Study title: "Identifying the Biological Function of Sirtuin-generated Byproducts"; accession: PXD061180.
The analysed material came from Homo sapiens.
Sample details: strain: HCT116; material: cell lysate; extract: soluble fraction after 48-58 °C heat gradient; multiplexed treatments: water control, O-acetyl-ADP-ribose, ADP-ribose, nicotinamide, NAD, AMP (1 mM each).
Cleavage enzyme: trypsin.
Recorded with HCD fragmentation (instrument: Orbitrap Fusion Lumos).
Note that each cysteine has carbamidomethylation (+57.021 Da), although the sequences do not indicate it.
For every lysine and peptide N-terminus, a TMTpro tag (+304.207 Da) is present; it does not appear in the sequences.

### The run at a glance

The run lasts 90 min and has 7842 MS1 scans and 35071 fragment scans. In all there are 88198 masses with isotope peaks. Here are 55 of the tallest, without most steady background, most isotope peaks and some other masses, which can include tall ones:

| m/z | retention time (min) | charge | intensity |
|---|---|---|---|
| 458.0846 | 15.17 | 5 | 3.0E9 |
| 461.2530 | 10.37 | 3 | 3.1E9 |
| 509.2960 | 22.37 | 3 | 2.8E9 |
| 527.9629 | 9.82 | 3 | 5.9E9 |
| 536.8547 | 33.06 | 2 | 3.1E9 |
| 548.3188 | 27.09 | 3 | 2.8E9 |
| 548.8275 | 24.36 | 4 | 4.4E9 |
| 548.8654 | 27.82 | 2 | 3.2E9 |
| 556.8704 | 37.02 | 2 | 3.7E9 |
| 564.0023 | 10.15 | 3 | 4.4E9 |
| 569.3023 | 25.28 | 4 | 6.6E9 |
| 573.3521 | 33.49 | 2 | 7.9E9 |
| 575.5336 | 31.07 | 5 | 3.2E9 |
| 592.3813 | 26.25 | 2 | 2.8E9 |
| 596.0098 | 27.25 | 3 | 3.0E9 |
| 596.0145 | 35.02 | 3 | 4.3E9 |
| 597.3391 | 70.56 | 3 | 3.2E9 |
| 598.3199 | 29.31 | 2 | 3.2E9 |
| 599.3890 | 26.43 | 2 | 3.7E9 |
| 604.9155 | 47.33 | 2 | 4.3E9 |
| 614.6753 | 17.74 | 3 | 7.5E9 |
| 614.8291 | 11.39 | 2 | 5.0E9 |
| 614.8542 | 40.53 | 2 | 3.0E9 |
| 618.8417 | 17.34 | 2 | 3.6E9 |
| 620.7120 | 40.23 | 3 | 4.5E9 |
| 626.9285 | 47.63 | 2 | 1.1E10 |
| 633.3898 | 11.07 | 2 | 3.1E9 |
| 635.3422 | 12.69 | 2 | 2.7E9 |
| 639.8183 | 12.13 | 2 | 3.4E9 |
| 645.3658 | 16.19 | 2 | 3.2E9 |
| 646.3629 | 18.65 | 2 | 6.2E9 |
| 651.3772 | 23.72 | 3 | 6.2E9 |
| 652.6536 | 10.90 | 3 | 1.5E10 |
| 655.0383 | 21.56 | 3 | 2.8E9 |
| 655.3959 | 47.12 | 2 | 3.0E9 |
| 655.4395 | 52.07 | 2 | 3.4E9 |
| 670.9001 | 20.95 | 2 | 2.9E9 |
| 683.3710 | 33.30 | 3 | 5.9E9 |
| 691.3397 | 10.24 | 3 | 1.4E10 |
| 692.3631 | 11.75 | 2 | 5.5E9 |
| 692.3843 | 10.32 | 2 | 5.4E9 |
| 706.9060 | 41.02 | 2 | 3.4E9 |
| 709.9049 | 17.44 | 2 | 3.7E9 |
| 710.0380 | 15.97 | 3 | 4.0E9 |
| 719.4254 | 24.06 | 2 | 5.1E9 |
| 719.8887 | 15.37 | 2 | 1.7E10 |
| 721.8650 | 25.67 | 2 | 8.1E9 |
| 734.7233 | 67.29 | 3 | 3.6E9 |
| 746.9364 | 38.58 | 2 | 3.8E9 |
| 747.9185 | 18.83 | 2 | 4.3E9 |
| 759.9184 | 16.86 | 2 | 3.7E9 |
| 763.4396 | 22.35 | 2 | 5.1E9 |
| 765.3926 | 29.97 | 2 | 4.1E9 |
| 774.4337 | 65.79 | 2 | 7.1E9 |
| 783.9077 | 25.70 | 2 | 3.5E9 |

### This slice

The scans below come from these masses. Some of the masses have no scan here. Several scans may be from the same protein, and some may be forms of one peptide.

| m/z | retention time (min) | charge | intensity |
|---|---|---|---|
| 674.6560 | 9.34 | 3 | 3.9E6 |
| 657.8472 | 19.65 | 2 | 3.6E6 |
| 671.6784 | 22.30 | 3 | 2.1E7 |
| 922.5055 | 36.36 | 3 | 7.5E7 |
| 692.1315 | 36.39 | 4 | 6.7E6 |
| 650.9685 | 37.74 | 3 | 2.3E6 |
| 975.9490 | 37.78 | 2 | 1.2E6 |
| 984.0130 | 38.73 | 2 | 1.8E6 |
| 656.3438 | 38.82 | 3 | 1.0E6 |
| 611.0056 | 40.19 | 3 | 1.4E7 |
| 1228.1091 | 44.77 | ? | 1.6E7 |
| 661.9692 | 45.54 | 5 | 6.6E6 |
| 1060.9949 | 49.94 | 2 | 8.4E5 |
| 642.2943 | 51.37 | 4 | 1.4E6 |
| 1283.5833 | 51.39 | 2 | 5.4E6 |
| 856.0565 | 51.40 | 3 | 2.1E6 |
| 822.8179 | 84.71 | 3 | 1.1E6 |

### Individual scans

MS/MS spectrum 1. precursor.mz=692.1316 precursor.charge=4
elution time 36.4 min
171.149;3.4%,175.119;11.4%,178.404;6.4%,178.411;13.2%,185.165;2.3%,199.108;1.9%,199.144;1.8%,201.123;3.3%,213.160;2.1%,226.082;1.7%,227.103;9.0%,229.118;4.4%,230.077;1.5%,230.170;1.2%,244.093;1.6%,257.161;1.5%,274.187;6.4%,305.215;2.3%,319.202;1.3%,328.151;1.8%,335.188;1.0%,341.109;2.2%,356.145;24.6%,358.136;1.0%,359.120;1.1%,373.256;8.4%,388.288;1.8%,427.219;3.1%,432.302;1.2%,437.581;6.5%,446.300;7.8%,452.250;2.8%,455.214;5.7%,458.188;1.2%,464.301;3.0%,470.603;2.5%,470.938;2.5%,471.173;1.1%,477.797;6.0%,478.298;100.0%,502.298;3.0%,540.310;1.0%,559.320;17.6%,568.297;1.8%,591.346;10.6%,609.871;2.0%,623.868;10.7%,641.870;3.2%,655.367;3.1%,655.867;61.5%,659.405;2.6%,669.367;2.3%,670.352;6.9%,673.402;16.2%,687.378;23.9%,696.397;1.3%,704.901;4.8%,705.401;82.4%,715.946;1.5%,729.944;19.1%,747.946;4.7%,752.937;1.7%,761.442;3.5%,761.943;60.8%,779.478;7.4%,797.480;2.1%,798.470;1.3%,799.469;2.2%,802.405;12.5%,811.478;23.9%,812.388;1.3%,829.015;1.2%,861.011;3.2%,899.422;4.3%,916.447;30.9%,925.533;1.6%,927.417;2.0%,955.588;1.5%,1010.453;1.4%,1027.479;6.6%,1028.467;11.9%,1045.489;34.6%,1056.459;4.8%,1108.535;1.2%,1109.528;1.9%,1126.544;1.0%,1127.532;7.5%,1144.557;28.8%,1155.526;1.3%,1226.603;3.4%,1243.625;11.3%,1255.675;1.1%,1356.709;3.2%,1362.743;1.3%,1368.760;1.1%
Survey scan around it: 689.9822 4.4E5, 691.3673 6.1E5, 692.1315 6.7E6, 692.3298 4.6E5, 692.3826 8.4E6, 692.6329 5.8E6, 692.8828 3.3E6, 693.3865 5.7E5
Fragment assignments: VV-CO internal = 171.149, y(1) = 175.119, VL-CO internal = 185.165, PE-CO internal = 199.108, VV internal = 199.144, EV-CO internal = 201.123, VL internal = 213.160, EN-H2O internal = 226.082, PE internal = 227.103, EV internal = 229.118, ND internal = 230.077, EN internal = 244.093, y(2)-NH3 = 257.161, y(2) = 274.187, cleaved tag = 305.215, y(6)-H2O++ = 335.188, END-H2O internal = 341.109, PEE internal = 356.145, NDQ internal = 358.136, END internal = 359.120, y(3) = 373.256, b(1) = 452.250, PEEV internal = 455.214, VEND internal = 458.188, b(3)++ = 478.298, y(4) = 502.298, y(5) = 559.320, PEEVL internal = 568.297, b(5)++ = 591.346, b(6)++ = 655.867, KPE internal = 659.405, y(6)-H2O = 669.367, y(6)-NH3 = 670.352, y(6) = 687.378, b(7)-H2O++ = 696.397, b(7)++ = 705.401, b(8)-H2O++ = 752.937, b(8)++ = 761.943, y(7) = 802.405, b(9)++ = 811.478, b(10)++ = 861.011, y(8)-NH3 = 899.422, y(8) = 916.447, b(11)++ = 925.533, b(3) = 955.588, y(9)-H2O = 1027.479, y(9)-NH3 = 1028.467, y(9) = 1045.489, y(10)-H2O = 1126.544, y(10)-NH3 = 1127.532, y(10) = 1144.557, y(11)-NH3 = 1226.603, y(11) = 1243.625, y(12) = 1356.709
Rank 1: M(+15.99)AKPEEVLVVENDQGEVVR
Estimated confidence: 0.99
Runners-up: none

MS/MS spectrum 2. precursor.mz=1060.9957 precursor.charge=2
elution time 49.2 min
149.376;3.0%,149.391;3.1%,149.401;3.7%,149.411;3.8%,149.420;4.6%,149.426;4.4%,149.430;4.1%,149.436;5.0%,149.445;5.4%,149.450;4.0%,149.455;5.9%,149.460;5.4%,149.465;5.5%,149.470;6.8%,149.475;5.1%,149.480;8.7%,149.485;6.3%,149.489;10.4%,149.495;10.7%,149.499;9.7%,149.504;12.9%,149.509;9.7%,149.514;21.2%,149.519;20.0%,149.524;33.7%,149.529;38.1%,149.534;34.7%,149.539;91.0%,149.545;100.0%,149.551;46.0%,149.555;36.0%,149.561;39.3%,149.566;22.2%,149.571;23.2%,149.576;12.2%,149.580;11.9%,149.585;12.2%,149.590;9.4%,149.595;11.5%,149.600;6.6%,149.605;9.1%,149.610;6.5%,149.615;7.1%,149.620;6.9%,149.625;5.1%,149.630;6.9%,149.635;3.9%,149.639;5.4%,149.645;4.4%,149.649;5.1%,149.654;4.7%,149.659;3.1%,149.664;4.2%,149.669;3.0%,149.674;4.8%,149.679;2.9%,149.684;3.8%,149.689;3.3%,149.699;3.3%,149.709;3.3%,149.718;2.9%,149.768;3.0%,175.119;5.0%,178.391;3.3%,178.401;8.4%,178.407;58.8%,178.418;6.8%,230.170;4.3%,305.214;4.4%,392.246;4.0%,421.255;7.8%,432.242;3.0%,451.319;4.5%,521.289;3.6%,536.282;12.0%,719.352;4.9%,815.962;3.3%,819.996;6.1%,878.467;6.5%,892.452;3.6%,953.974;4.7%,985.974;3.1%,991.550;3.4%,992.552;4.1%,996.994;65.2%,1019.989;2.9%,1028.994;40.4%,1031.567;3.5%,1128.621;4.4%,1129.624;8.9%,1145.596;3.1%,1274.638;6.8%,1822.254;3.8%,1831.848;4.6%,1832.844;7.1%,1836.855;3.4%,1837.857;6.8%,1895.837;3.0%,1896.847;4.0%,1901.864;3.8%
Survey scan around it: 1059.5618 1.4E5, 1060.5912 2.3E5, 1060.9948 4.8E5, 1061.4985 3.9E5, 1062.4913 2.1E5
Fragment assignments: y(1) = 175.119, cleaved tag = 305.214, b(1) = 392.246, y(3) = 421.255, b(2) = 521.289, y(4) = 536.282, b(4)-CH4SO = 719.352, y(7) = 892.452, p-CH4SO++ = 1028.994, y(10)-CH4SO = 1145.596, y(11)-CH4SO = 1274.638
Rank 1: SEM(+15.99)DEM(+15.99)AVQLDDVFR
Estimated confidence: 0.90
Runners-up: none

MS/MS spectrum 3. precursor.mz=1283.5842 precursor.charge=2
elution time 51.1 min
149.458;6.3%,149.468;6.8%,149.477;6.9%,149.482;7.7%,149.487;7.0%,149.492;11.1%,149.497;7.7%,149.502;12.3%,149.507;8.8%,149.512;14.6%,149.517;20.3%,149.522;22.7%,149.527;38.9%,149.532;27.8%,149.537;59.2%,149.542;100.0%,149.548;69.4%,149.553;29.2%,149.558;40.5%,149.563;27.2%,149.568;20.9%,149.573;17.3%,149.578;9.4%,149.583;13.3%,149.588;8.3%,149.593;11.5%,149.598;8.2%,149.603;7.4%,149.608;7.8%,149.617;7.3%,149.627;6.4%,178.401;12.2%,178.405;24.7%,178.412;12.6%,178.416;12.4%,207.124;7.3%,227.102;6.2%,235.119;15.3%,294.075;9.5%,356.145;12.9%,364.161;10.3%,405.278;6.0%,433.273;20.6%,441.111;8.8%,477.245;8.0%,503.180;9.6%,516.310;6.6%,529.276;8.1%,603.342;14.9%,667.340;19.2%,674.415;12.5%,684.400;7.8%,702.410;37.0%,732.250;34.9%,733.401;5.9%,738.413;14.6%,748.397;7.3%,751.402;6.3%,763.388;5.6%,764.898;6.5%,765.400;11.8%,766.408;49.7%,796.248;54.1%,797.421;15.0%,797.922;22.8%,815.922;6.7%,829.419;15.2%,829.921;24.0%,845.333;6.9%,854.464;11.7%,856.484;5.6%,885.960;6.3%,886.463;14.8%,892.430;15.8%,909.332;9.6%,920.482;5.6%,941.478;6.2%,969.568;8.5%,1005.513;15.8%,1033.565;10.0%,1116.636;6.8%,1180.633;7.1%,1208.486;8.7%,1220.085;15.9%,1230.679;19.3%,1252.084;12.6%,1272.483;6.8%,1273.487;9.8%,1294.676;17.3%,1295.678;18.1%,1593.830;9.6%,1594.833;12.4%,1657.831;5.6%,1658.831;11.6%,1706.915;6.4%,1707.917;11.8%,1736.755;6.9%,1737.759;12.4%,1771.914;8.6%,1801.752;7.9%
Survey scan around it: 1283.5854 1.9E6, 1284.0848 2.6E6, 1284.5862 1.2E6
Fragment assignments: y(2) = 294.075, a(1) = 405.278, b(1) = 433.273, y(3) = 441.111, b(2)-CH4SO = 516.310, b(3)-CH4SO = 603.342, b(3) = 667.340, b(4)-CH4SO = 702.410, y(6)-CH4SO = 732.250, a(4) = 738.413, b(4)-H2O = 748.397, b(11)++ = 764.898, b(11)++ isotope = 765.400, b(4) = 766.408, y(6) = 796.248, b(12)++ = 829.419, b(12)++ isotope = 829.921, y(7)-CH4SO = 845.333, b(6)-CH4SO = 856.484, b(13)++ = 885.960, y(7) = 909.332, b(6) = 920.482, b(7)-CH4SO = 969.568, b(7) = 1033.565, b(8)-CH4SO = 1116.636, b(8) = 1180.633, y(10)-CH4SO = 1208.486, b(9)-CH4SO = 1230.679, y(10) = 1272.483, y(10) isotope = 1273.487, b(9) = 1294.676, b(9) isotope = 1295.678, b(12)-CH4SO = 1593.830, b(12)-CH4SO isotope = 1594.833, b(12) = 1657.831, b(13)-CH4SO = 1706.915, b(13)-CH4SO isotope = 1707.917, y(15)-CH4SO = 1736.755, y(15)-CH4SO isotope = 1737.759
Rank 1: QM(+15.99)SVPGIFNPHEIPEEM(+15.99)CD
Estimated confidence: 0.99
Runners-up: none

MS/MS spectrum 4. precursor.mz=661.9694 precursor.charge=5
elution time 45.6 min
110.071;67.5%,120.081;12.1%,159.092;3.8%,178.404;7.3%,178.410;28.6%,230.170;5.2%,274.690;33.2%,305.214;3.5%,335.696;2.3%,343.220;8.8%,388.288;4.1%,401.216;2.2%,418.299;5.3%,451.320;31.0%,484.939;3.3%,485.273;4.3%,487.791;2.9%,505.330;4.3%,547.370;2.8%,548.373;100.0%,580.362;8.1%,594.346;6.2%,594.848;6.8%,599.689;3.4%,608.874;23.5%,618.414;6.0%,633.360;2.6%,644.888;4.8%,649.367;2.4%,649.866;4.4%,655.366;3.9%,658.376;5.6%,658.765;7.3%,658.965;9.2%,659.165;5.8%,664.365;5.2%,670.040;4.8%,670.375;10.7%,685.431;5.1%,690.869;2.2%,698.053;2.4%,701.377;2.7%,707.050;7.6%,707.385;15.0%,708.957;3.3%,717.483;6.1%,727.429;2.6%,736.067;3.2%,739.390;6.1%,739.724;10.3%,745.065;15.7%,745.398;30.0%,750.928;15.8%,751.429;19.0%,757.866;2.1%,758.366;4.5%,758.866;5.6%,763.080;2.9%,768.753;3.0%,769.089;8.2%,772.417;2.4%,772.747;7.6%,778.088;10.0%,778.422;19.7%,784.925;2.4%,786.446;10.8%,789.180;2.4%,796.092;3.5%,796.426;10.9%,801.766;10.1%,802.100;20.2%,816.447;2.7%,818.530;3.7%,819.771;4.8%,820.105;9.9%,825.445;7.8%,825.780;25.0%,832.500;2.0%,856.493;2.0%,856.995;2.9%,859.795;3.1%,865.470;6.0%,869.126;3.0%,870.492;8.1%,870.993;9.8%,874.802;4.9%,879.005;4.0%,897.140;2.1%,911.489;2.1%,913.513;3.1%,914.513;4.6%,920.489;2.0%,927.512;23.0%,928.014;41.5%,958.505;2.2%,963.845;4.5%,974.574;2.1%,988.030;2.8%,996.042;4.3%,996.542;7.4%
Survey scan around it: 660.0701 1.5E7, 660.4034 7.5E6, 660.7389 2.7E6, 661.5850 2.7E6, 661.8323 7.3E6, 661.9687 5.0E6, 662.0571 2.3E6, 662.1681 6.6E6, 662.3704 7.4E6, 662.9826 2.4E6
Fragment assignments: no ion series assigned
Rank 1: no peptide assigned

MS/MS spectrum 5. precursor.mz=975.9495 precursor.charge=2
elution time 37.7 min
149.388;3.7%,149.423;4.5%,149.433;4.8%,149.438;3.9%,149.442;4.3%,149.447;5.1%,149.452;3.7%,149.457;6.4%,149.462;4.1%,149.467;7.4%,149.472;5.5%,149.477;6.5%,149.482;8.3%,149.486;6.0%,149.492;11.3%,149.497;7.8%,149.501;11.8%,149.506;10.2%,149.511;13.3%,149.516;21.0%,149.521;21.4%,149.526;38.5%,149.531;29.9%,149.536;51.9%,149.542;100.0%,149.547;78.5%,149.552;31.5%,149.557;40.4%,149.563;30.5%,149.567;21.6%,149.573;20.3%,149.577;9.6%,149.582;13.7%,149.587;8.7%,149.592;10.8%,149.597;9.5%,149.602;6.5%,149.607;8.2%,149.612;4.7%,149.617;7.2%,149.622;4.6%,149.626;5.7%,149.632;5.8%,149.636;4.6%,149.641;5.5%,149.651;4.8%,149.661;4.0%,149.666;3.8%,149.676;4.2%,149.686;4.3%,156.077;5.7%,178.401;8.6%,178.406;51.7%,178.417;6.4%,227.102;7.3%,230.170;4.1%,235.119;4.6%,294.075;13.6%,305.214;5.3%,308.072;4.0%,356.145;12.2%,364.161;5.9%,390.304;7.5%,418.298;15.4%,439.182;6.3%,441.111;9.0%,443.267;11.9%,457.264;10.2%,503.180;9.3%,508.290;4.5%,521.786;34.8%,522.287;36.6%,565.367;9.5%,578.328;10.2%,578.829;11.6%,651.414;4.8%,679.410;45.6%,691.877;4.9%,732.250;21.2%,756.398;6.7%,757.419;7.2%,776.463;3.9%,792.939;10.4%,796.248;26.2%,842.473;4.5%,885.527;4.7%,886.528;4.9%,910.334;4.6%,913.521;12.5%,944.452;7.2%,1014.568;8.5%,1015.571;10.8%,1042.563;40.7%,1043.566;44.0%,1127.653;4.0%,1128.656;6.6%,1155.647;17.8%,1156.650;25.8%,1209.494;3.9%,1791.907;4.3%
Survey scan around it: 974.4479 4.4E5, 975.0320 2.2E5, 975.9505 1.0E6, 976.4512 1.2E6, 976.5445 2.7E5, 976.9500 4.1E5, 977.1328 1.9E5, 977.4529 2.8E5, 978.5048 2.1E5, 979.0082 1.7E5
Against scan 3, the neutral mass is about 615.27 Da lighter. Shared peaks include that scan's y(2), y(3) and y(6). Shifted by that mass, divided by the ion's charge: scan 3's b(7) to 418.298 (b(1) here), b(8) to 565.367 (b(2) here), b(9) to 679.410 (b(3) here), b(12) to 1042.563 (b(6) here), b(12)++ to 521.786 (b(6)++ here).
Fragment assignments: y(2) = 294.075, cleaved tag = 305.214, a(1) = 390.304, b(1) = 418.298, y(3) = 441.111, b(6)++ = 521.786, b(6)++ isotope = 522.287, b(2) = 565.367, b(7)++ = 578.328, b(7)++ isotope = 578.829, a(3) = 651.414, b(3) = 679.410, y(6)-CH4SO = 732.250, b(4) = 776.463, y(6) = 796.248, a(5) = 885.527, a(5) isotope = 886.528, b(5) = 913.521, a(6) = 1014.568, a(6) isotope = 1015.571, b(6) = 1042.563, b(6) isotope = 1043.566, a(7) = 1127.653, b(7) = 1155.647
Rank 1: IFNPHEIPEEM(+15.99)CD
Estimated confidence: 0.99
Runners-up: none

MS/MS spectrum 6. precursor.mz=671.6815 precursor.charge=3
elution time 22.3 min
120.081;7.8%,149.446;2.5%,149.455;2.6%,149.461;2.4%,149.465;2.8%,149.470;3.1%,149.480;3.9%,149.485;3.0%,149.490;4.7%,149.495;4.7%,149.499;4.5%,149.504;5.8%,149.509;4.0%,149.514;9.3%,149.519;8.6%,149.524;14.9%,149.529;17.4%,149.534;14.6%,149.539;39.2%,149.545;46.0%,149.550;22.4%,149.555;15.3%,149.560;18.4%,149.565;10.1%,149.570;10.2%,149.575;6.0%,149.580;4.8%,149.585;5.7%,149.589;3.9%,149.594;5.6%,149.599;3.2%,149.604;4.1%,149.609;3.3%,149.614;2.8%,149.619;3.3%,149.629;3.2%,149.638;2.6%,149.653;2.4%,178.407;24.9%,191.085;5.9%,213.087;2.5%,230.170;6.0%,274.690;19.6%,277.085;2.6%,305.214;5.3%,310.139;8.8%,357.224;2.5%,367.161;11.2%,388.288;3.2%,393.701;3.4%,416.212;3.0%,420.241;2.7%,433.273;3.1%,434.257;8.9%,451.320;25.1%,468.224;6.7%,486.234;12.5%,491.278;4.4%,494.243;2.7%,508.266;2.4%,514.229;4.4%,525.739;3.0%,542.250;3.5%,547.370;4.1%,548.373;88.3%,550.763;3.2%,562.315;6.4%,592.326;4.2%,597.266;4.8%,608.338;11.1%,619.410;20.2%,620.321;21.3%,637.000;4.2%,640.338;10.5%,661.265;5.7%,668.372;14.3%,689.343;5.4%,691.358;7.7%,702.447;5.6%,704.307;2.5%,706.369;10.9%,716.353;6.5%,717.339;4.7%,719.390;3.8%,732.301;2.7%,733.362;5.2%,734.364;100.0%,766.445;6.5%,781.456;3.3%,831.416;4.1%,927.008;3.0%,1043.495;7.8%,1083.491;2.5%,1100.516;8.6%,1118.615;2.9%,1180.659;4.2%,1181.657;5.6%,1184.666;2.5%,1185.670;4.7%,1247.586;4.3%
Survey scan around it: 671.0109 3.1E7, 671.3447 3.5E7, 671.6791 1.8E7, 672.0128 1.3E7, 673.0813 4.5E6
Fragment assignments: imm(F) = 120.081, y(2)++ = 274.690, cleaved tag = 305.214, PPD internal = 310.139, PPDG internal = 367.161, b(1) = 434.257, y(1) = 451.320, b(2) = 491.278, PPDGF internal = 514.229, y(2) = 548.373, a(3) = 592.326, y(9)-CH4SO++ = 608.338, y(3) = 619.410, b(3) = 620.321, y(9)++ = 640.338, PPDGFM(+15.99) internal = 661.265, y(4)-CH4SO = 702.447, a(4) = 706.369, b(4)-H2O = 716.353, b(4)-NH3 = 717.339, b(4) = 734.364, y(4) = 766.445, b(5) = 831.416, b(7) = 1043.495, b(8)-NH3 = 1083.491, b(8) = 1100.516, y(8)-CH4SO = 1118.615, b(9) = 1247.586
Rank 1: EGENPPDGFM(+15.99)APK
Estimated confidence: 0.99
Runners-up: none

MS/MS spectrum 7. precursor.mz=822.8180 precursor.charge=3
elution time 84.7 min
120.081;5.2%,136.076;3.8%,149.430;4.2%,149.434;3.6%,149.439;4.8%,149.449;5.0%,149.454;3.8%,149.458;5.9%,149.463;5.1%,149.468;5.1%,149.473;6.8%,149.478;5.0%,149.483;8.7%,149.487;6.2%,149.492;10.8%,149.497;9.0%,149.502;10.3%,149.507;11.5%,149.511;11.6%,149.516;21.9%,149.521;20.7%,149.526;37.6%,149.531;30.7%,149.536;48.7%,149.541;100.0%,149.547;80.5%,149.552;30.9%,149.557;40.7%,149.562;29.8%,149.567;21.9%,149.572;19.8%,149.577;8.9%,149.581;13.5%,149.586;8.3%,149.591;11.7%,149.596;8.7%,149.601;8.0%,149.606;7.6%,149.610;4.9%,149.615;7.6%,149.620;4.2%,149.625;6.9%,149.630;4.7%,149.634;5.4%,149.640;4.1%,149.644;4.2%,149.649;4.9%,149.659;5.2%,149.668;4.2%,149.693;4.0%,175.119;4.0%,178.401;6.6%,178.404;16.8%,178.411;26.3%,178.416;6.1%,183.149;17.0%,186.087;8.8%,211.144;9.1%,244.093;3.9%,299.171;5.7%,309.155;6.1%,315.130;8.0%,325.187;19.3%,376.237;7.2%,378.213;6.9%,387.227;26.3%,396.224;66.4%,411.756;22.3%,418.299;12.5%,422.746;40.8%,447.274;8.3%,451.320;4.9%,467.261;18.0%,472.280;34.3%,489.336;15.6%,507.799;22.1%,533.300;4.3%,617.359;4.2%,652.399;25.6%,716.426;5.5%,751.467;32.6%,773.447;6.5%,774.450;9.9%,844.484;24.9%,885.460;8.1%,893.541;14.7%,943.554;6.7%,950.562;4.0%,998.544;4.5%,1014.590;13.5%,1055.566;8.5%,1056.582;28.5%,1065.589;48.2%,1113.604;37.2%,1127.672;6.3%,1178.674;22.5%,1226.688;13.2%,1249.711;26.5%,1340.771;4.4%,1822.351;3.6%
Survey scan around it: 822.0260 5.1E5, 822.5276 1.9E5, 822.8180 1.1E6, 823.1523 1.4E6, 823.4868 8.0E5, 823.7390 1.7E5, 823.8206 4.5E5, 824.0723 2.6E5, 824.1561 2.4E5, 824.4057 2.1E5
Fragment assignments: imm(F) = 120.081, y(1) = 175.119, b(4) = 617.359, b(5) = 716.426, b(6) = 773.447, y(6) = 774.450, b(7) = 844.484, b(8) = 943.554, b(9) = 1014.590, y(9) = 1056.582, y(10) = 1113.604, b(10) = 1127.672, y(11) = 1226.688
Rank 1: PTGGVGAVALLIGPNAPLIFER
Estimated confidence: 0.90
Runners-up: none

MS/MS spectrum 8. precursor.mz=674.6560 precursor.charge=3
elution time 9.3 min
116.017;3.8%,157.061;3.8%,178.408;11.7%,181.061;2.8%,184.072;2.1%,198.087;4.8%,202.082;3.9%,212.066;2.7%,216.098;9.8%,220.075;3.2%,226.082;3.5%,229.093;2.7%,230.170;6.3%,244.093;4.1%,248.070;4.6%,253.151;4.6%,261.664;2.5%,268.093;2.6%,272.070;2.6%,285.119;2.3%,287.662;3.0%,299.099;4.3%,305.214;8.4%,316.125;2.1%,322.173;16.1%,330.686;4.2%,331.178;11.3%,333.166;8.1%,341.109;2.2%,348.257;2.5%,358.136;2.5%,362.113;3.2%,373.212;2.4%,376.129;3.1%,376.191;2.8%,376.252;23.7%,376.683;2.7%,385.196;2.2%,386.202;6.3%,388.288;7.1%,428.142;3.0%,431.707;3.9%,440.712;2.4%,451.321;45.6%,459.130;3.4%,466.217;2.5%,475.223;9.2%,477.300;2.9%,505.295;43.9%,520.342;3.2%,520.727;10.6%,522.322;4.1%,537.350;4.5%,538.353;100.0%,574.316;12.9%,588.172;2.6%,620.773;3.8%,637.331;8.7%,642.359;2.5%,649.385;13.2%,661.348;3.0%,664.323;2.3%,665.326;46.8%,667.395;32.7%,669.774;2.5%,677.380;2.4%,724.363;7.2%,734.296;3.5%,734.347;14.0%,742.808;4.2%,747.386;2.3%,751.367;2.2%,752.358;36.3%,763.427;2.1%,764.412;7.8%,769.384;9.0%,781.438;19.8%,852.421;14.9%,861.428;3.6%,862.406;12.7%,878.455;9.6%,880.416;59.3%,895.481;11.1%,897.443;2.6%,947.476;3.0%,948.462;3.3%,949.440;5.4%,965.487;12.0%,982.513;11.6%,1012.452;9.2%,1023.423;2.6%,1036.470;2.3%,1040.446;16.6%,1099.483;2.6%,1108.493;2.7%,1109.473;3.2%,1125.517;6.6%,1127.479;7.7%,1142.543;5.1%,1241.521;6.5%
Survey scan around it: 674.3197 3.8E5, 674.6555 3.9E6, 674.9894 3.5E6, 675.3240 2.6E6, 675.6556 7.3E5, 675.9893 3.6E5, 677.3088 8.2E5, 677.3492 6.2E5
Fragment assignments: SN-H2O internal = 184.072, SQ-H2O internal = 198.087, SN internal = 202.082, SQ internal = 216.098, CS-CO internal = 220.075, NE-H2O internal = 226.082, NN internal = 229.093, NE internal = 244.093, CS internal = 248.070, cleaved tag = 305.214, SNN internal = 316.125, a(1) = 348.257, NNE internal = 358.136, CSN internal = 362.113, CSQ internal = 376.129, b(1) = 376.252, y(1) = 451.321, a(2) = 477.300, b(2) = 505.295, y(2)-H2O = 520.342, y(2) = 538.353, a(3) = 637.331, y(3)-H2O = 649.385, b(3) = 665.326, y(3) = 667.395, a(4) = 724.363, b(4)-H2O = 734.347, b(4) = 752.358, y(4)-H2O = 763.427, y(4)-NH3 = 764.412, y(4) = 781.438, a(5) = 852.421, b(5)-H2O = 862.406, y(5)-NH3 = 878.455, b(5) = 880.416, y(5) = 895.481, y(6)-NH3 = 965.487, y(6) = 982.513, a(6) = 1012.452, b(6)-NH3 = 1023.423, b(6) = 1040.446, a(7) = 1099.483, b(7)-H2O = 1109.473, y(7)-NH3 = 1125.517, b(7) = 1127.479, y(7) = 1142.543, b(8) = 1241.521
Rank 1: AECSQCSNNESK
Estimated confidence: 0.99
Runners-up: none

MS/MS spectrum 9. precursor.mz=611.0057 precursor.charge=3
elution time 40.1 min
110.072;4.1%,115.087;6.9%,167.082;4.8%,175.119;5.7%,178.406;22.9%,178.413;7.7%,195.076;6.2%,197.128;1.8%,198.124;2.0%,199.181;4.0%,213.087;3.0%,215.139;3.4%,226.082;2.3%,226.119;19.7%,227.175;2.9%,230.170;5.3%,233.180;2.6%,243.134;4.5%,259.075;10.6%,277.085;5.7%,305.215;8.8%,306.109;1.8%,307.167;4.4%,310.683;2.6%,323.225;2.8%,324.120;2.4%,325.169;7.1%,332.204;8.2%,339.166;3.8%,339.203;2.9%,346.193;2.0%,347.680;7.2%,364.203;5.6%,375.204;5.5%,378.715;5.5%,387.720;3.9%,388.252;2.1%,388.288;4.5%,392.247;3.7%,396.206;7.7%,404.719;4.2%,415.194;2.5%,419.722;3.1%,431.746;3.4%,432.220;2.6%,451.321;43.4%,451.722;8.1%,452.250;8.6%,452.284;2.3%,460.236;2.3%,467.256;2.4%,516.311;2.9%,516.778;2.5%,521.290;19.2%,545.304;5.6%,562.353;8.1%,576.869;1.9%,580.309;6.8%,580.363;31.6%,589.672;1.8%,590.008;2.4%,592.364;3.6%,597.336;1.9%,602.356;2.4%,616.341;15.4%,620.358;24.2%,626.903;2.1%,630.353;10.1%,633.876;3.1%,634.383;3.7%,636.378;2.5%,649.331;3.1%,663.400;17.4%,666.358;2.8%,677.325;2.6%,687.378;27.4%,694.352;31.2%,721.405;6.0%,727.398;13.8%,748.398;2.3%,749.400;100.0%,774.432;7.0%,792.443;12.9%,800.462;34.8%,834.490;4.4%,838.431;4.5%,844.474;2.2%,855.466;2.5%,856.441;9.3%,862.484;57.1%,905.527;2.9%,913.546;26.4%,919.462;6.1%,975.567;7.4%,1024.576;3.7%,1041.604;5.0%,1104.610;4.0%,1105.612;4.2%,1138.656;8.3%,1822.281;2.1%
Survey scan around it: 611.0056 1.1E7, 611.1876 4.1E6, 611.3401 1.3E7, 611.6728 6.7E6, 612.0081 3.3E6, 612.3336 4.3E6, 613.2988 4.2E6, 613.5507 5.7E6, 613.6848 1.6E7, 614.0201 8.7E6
Fragment assignments: cleaved tag = 305.215, y(3)-CH4SO++ = 332.204, y(3)++ = 364.203, b(1) = 392.247, y(4)-H2O++ = 419.722, y(1) = 451.321, b(2) = 521.290, y(2)-H2O = 562.353, y(2) = 580.363, p-CH4SO+++ = 589.672, p-CH4SO+++ isotope = 590.008, a(3) = 592.364, b(3) = 620.358, y(3)-CH4SO = 663.400, a(4) = 721.405, y(3) = 727.398, b(4) = 749.400, y(4)-CH4SO = 792.443, a(5) = 834.490, y(4)-H2O = 838.431, b(5)-H2O = 844.474, y(4) = 856.441, b(5) = 862.484, y(5)-CH4SO = 905.527, b(6) = 975.567, b(7) = 1104.610, b(7) isotope = 1105.612
Rank 1: SEVELLEM(+15.99)EK
Estimated confidence: 0.99
Runners-up: none

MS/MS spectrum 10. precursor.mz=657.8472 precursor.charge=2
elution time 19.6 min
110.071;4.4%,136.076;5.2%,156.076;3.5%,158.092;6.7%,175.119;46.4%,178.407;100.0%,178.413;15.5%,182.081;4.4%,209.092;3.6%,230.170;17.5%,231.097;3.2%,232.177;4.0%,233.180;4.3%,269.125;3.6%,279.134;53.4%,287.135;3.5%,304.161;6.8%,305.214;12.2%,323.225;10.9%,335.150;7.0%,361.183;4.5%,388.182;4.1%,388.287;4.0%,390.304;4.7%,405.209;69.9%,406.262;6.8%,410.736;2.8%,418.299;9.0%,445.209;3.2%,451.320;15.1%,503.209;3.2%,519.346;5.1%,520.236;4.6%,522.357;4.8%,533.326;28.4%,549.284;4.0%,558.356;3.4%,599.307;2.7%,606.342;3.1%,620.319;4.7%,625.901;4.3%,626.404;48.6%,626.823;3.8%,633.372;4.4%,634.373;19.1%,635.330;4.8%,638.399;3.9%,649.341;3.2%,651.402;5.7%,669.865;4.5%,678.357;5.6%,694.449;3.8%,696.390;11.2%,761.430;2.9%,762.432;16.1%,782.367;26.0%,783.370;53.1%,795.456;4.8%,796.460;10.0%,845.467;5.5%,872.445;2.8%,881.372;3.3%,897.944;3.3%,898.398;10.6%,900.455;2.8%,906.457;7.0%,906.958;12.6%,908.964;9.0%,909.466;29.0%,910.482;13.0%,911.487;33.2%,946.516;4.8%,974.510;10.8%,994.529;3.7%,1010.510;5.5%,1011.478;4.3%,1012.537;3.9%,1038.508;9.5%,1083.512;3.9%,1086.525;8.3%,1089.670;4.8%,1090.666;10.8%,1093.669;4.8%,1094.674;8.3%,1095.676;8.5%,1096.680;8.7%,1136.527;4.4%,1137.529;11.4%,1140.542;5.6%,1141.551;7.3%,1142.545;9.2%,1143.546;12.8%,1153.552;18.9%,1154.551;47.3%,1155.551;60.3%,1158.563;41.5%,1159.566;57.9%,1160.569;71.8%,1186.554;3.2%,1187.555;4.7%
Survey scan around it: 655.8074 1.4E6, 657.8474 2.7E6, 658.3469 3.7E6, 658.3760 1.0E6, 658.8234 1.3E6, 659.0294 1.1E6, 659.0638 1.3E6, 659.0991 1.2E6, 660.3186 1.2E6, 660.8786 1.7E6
Fragment assignments: imm(Y) = 136.076, y(1)-NH3 = 158.092, y(1) = 175.119, y(2)-NH3 = 287.135, y(2) = 304.161, cleaved tag = 305.214, y(3)-NH3 = 388.182, a(1) = 390.304, y(3) = 405.209, b(1) = 418.299, y(4)-NH3 = 503.209, y(4) = 520.236, b(2) = 533.326, b(3) = 696.390, y(6) = 782.367, b(4) = 795.456, b(5) = 910.482
Rank 1: LDYVDTER
Estimated confidence: 0.99
Runners-up: none

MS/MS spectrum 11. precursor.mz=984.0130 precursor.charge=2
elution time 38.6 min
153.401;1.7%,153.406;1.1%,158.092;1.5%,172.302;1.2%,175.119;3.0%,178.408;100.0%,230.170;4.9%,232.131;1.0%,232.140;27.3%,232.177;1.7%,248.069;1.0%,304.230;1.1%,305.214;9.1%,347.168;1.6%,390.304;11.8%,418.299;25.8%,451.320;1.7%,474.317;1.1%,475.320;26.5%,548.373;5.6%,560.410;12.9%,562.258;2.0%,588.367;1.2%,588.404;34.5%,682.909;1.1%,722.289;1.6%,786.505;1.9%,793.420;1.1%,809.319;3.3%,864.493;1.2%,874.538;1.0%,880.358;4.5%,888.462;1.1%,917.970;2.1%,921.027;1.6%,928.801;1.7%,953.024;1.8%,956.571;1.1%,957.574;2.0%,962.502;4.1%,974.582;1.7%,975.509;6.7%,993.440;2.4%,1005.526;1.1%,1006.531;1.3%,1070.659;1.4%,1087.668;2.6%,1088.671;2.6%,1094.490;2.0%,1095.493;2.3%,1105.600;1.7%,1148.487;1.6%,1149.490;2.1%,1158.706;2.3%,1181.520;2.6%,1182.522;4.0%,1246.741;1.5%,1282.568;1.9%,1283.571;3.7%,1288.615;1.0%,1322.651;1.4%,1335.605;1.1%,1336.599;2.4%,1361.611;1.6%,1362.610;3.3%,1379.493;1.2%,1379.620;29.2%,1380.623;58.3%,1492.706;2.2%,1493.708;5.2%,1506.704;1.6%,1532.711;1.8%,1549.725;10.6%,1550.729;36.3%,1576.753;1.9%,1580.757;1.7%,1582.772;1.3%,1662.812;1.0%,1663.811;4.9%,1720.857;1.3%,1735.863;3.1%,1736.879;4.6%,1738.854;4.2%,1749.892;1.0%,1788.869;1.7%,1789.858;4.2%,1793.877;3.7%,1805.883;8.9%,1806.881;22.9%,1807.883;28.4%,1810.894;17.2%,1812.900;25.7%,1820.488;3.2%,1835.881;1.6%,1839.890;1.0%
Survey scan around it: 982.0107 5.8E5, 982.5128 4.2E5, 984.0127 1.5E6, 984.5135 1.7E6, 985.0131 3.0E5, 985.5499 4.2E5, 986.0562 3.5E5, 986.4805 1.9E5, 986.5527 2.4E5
Fragment assignments: y(1)-NH3 = 158.092, y(1) = 175.119, y(2) = 232.140, cleaved tag = 305.214, y(3) = 347.168, a(1) = 390.304, b(1) = 418.299, b(2) = 475.320, a(3) = 560.410, y(5) = 562.258, b(3) = 588.404, y(6) = 722.289, b(5) = 786.505, y(7) = 809.319, y(8) = 880.358, b(7)-H2O = 956.571, b(7) = 974.582, y(9) = 993.440, b(8) = 1087.668, b(8) isotope = 1088.671, y(10) = 1094.490, y(10) isotope = 1095.493, b(9) = 1158.706, y(11) = 1181.520, y(12) = 1282.568, y(13)-H2O = 1361.611, y(13) = 1379.620, y(14) = 1492.706, y(15)-NH3 = 1532.711, y(15) = 1549.725
Rank 1: IGLPTSTIASCSQDGR
Estimated confidence: 0.99
Runners-up: none

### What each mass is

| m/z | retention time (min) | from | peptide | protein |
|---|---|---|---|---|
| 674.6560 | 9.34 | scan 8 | AECSQCSNNESK | MORC3 |
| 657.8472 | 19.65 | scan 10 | LDYVDTER | XPO1 |
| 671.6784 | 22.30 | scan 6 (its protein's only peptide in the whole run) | EGENPPDGFM(+15.99)APK | PAPSS2 (rests on one peptide) |
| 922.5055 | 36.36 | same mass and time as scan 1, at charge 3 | M(+15.99)AKPEEVLVVENDQGEVVR | XPO1 |
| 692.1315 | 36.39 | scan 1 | M(+15.99)AKPEEVLVVENDQGEVVR | XPO1 |
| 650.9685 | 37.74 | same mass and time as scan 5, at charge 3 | IFNPHEIPEEM(+15.99)CD | XPO1 |
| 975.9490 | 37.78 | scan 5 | IFNPHEIPEEM(+15.99)CD | XPO1 |
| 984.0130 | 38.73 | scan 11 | IGLPTSTIASCSQDGR | SEC13 |
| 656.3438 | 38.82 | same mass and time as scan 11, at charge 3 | IGLPTSTIASCSQDGR | SEC13 |
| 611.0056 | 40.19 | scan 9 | SEVELLEM(+15.99)EK | MORC3 |
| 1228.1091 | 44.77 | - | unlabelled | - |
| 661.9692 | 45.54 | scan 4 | unlabelled | - |
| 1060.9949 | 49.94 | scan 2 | SEM(+15.99)DEM(+15.99)AVQLDDVFR | MORC3 |
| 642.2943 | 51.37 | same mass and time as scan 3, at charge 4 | QM(+15.99)SVPGIFNPHEIPEEM(+15.99)CD | XPO1 |
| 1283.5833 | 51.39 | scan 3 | QM(+15.99)SVPGIFNPHEIPEEM(+15.99)CD | XPO1 |
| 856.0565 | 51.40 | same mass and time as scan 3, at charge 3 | QM(+15.99)SVPGIFNPHEIPEEM(+15.99)CD | XPO1 |
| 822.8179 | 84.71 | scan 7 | PTGGVGAVALLIGPNAPLIFER | HMGCS1 |

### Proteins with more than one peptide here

- Scans 1, 3, 5 and 10: 4 peptides of Exportin-1 (XPO1, O14980). These scans cover residues 424-442, 467-474 and 1053-1071 of its 1071 residues.
- Scans 2, 8 and 9: 3 peptides of MORC family CW-type zinc finger protein 3 (MORC3, Q14149). These scans cover residues 795-821 and 835-844 of its 939 residues.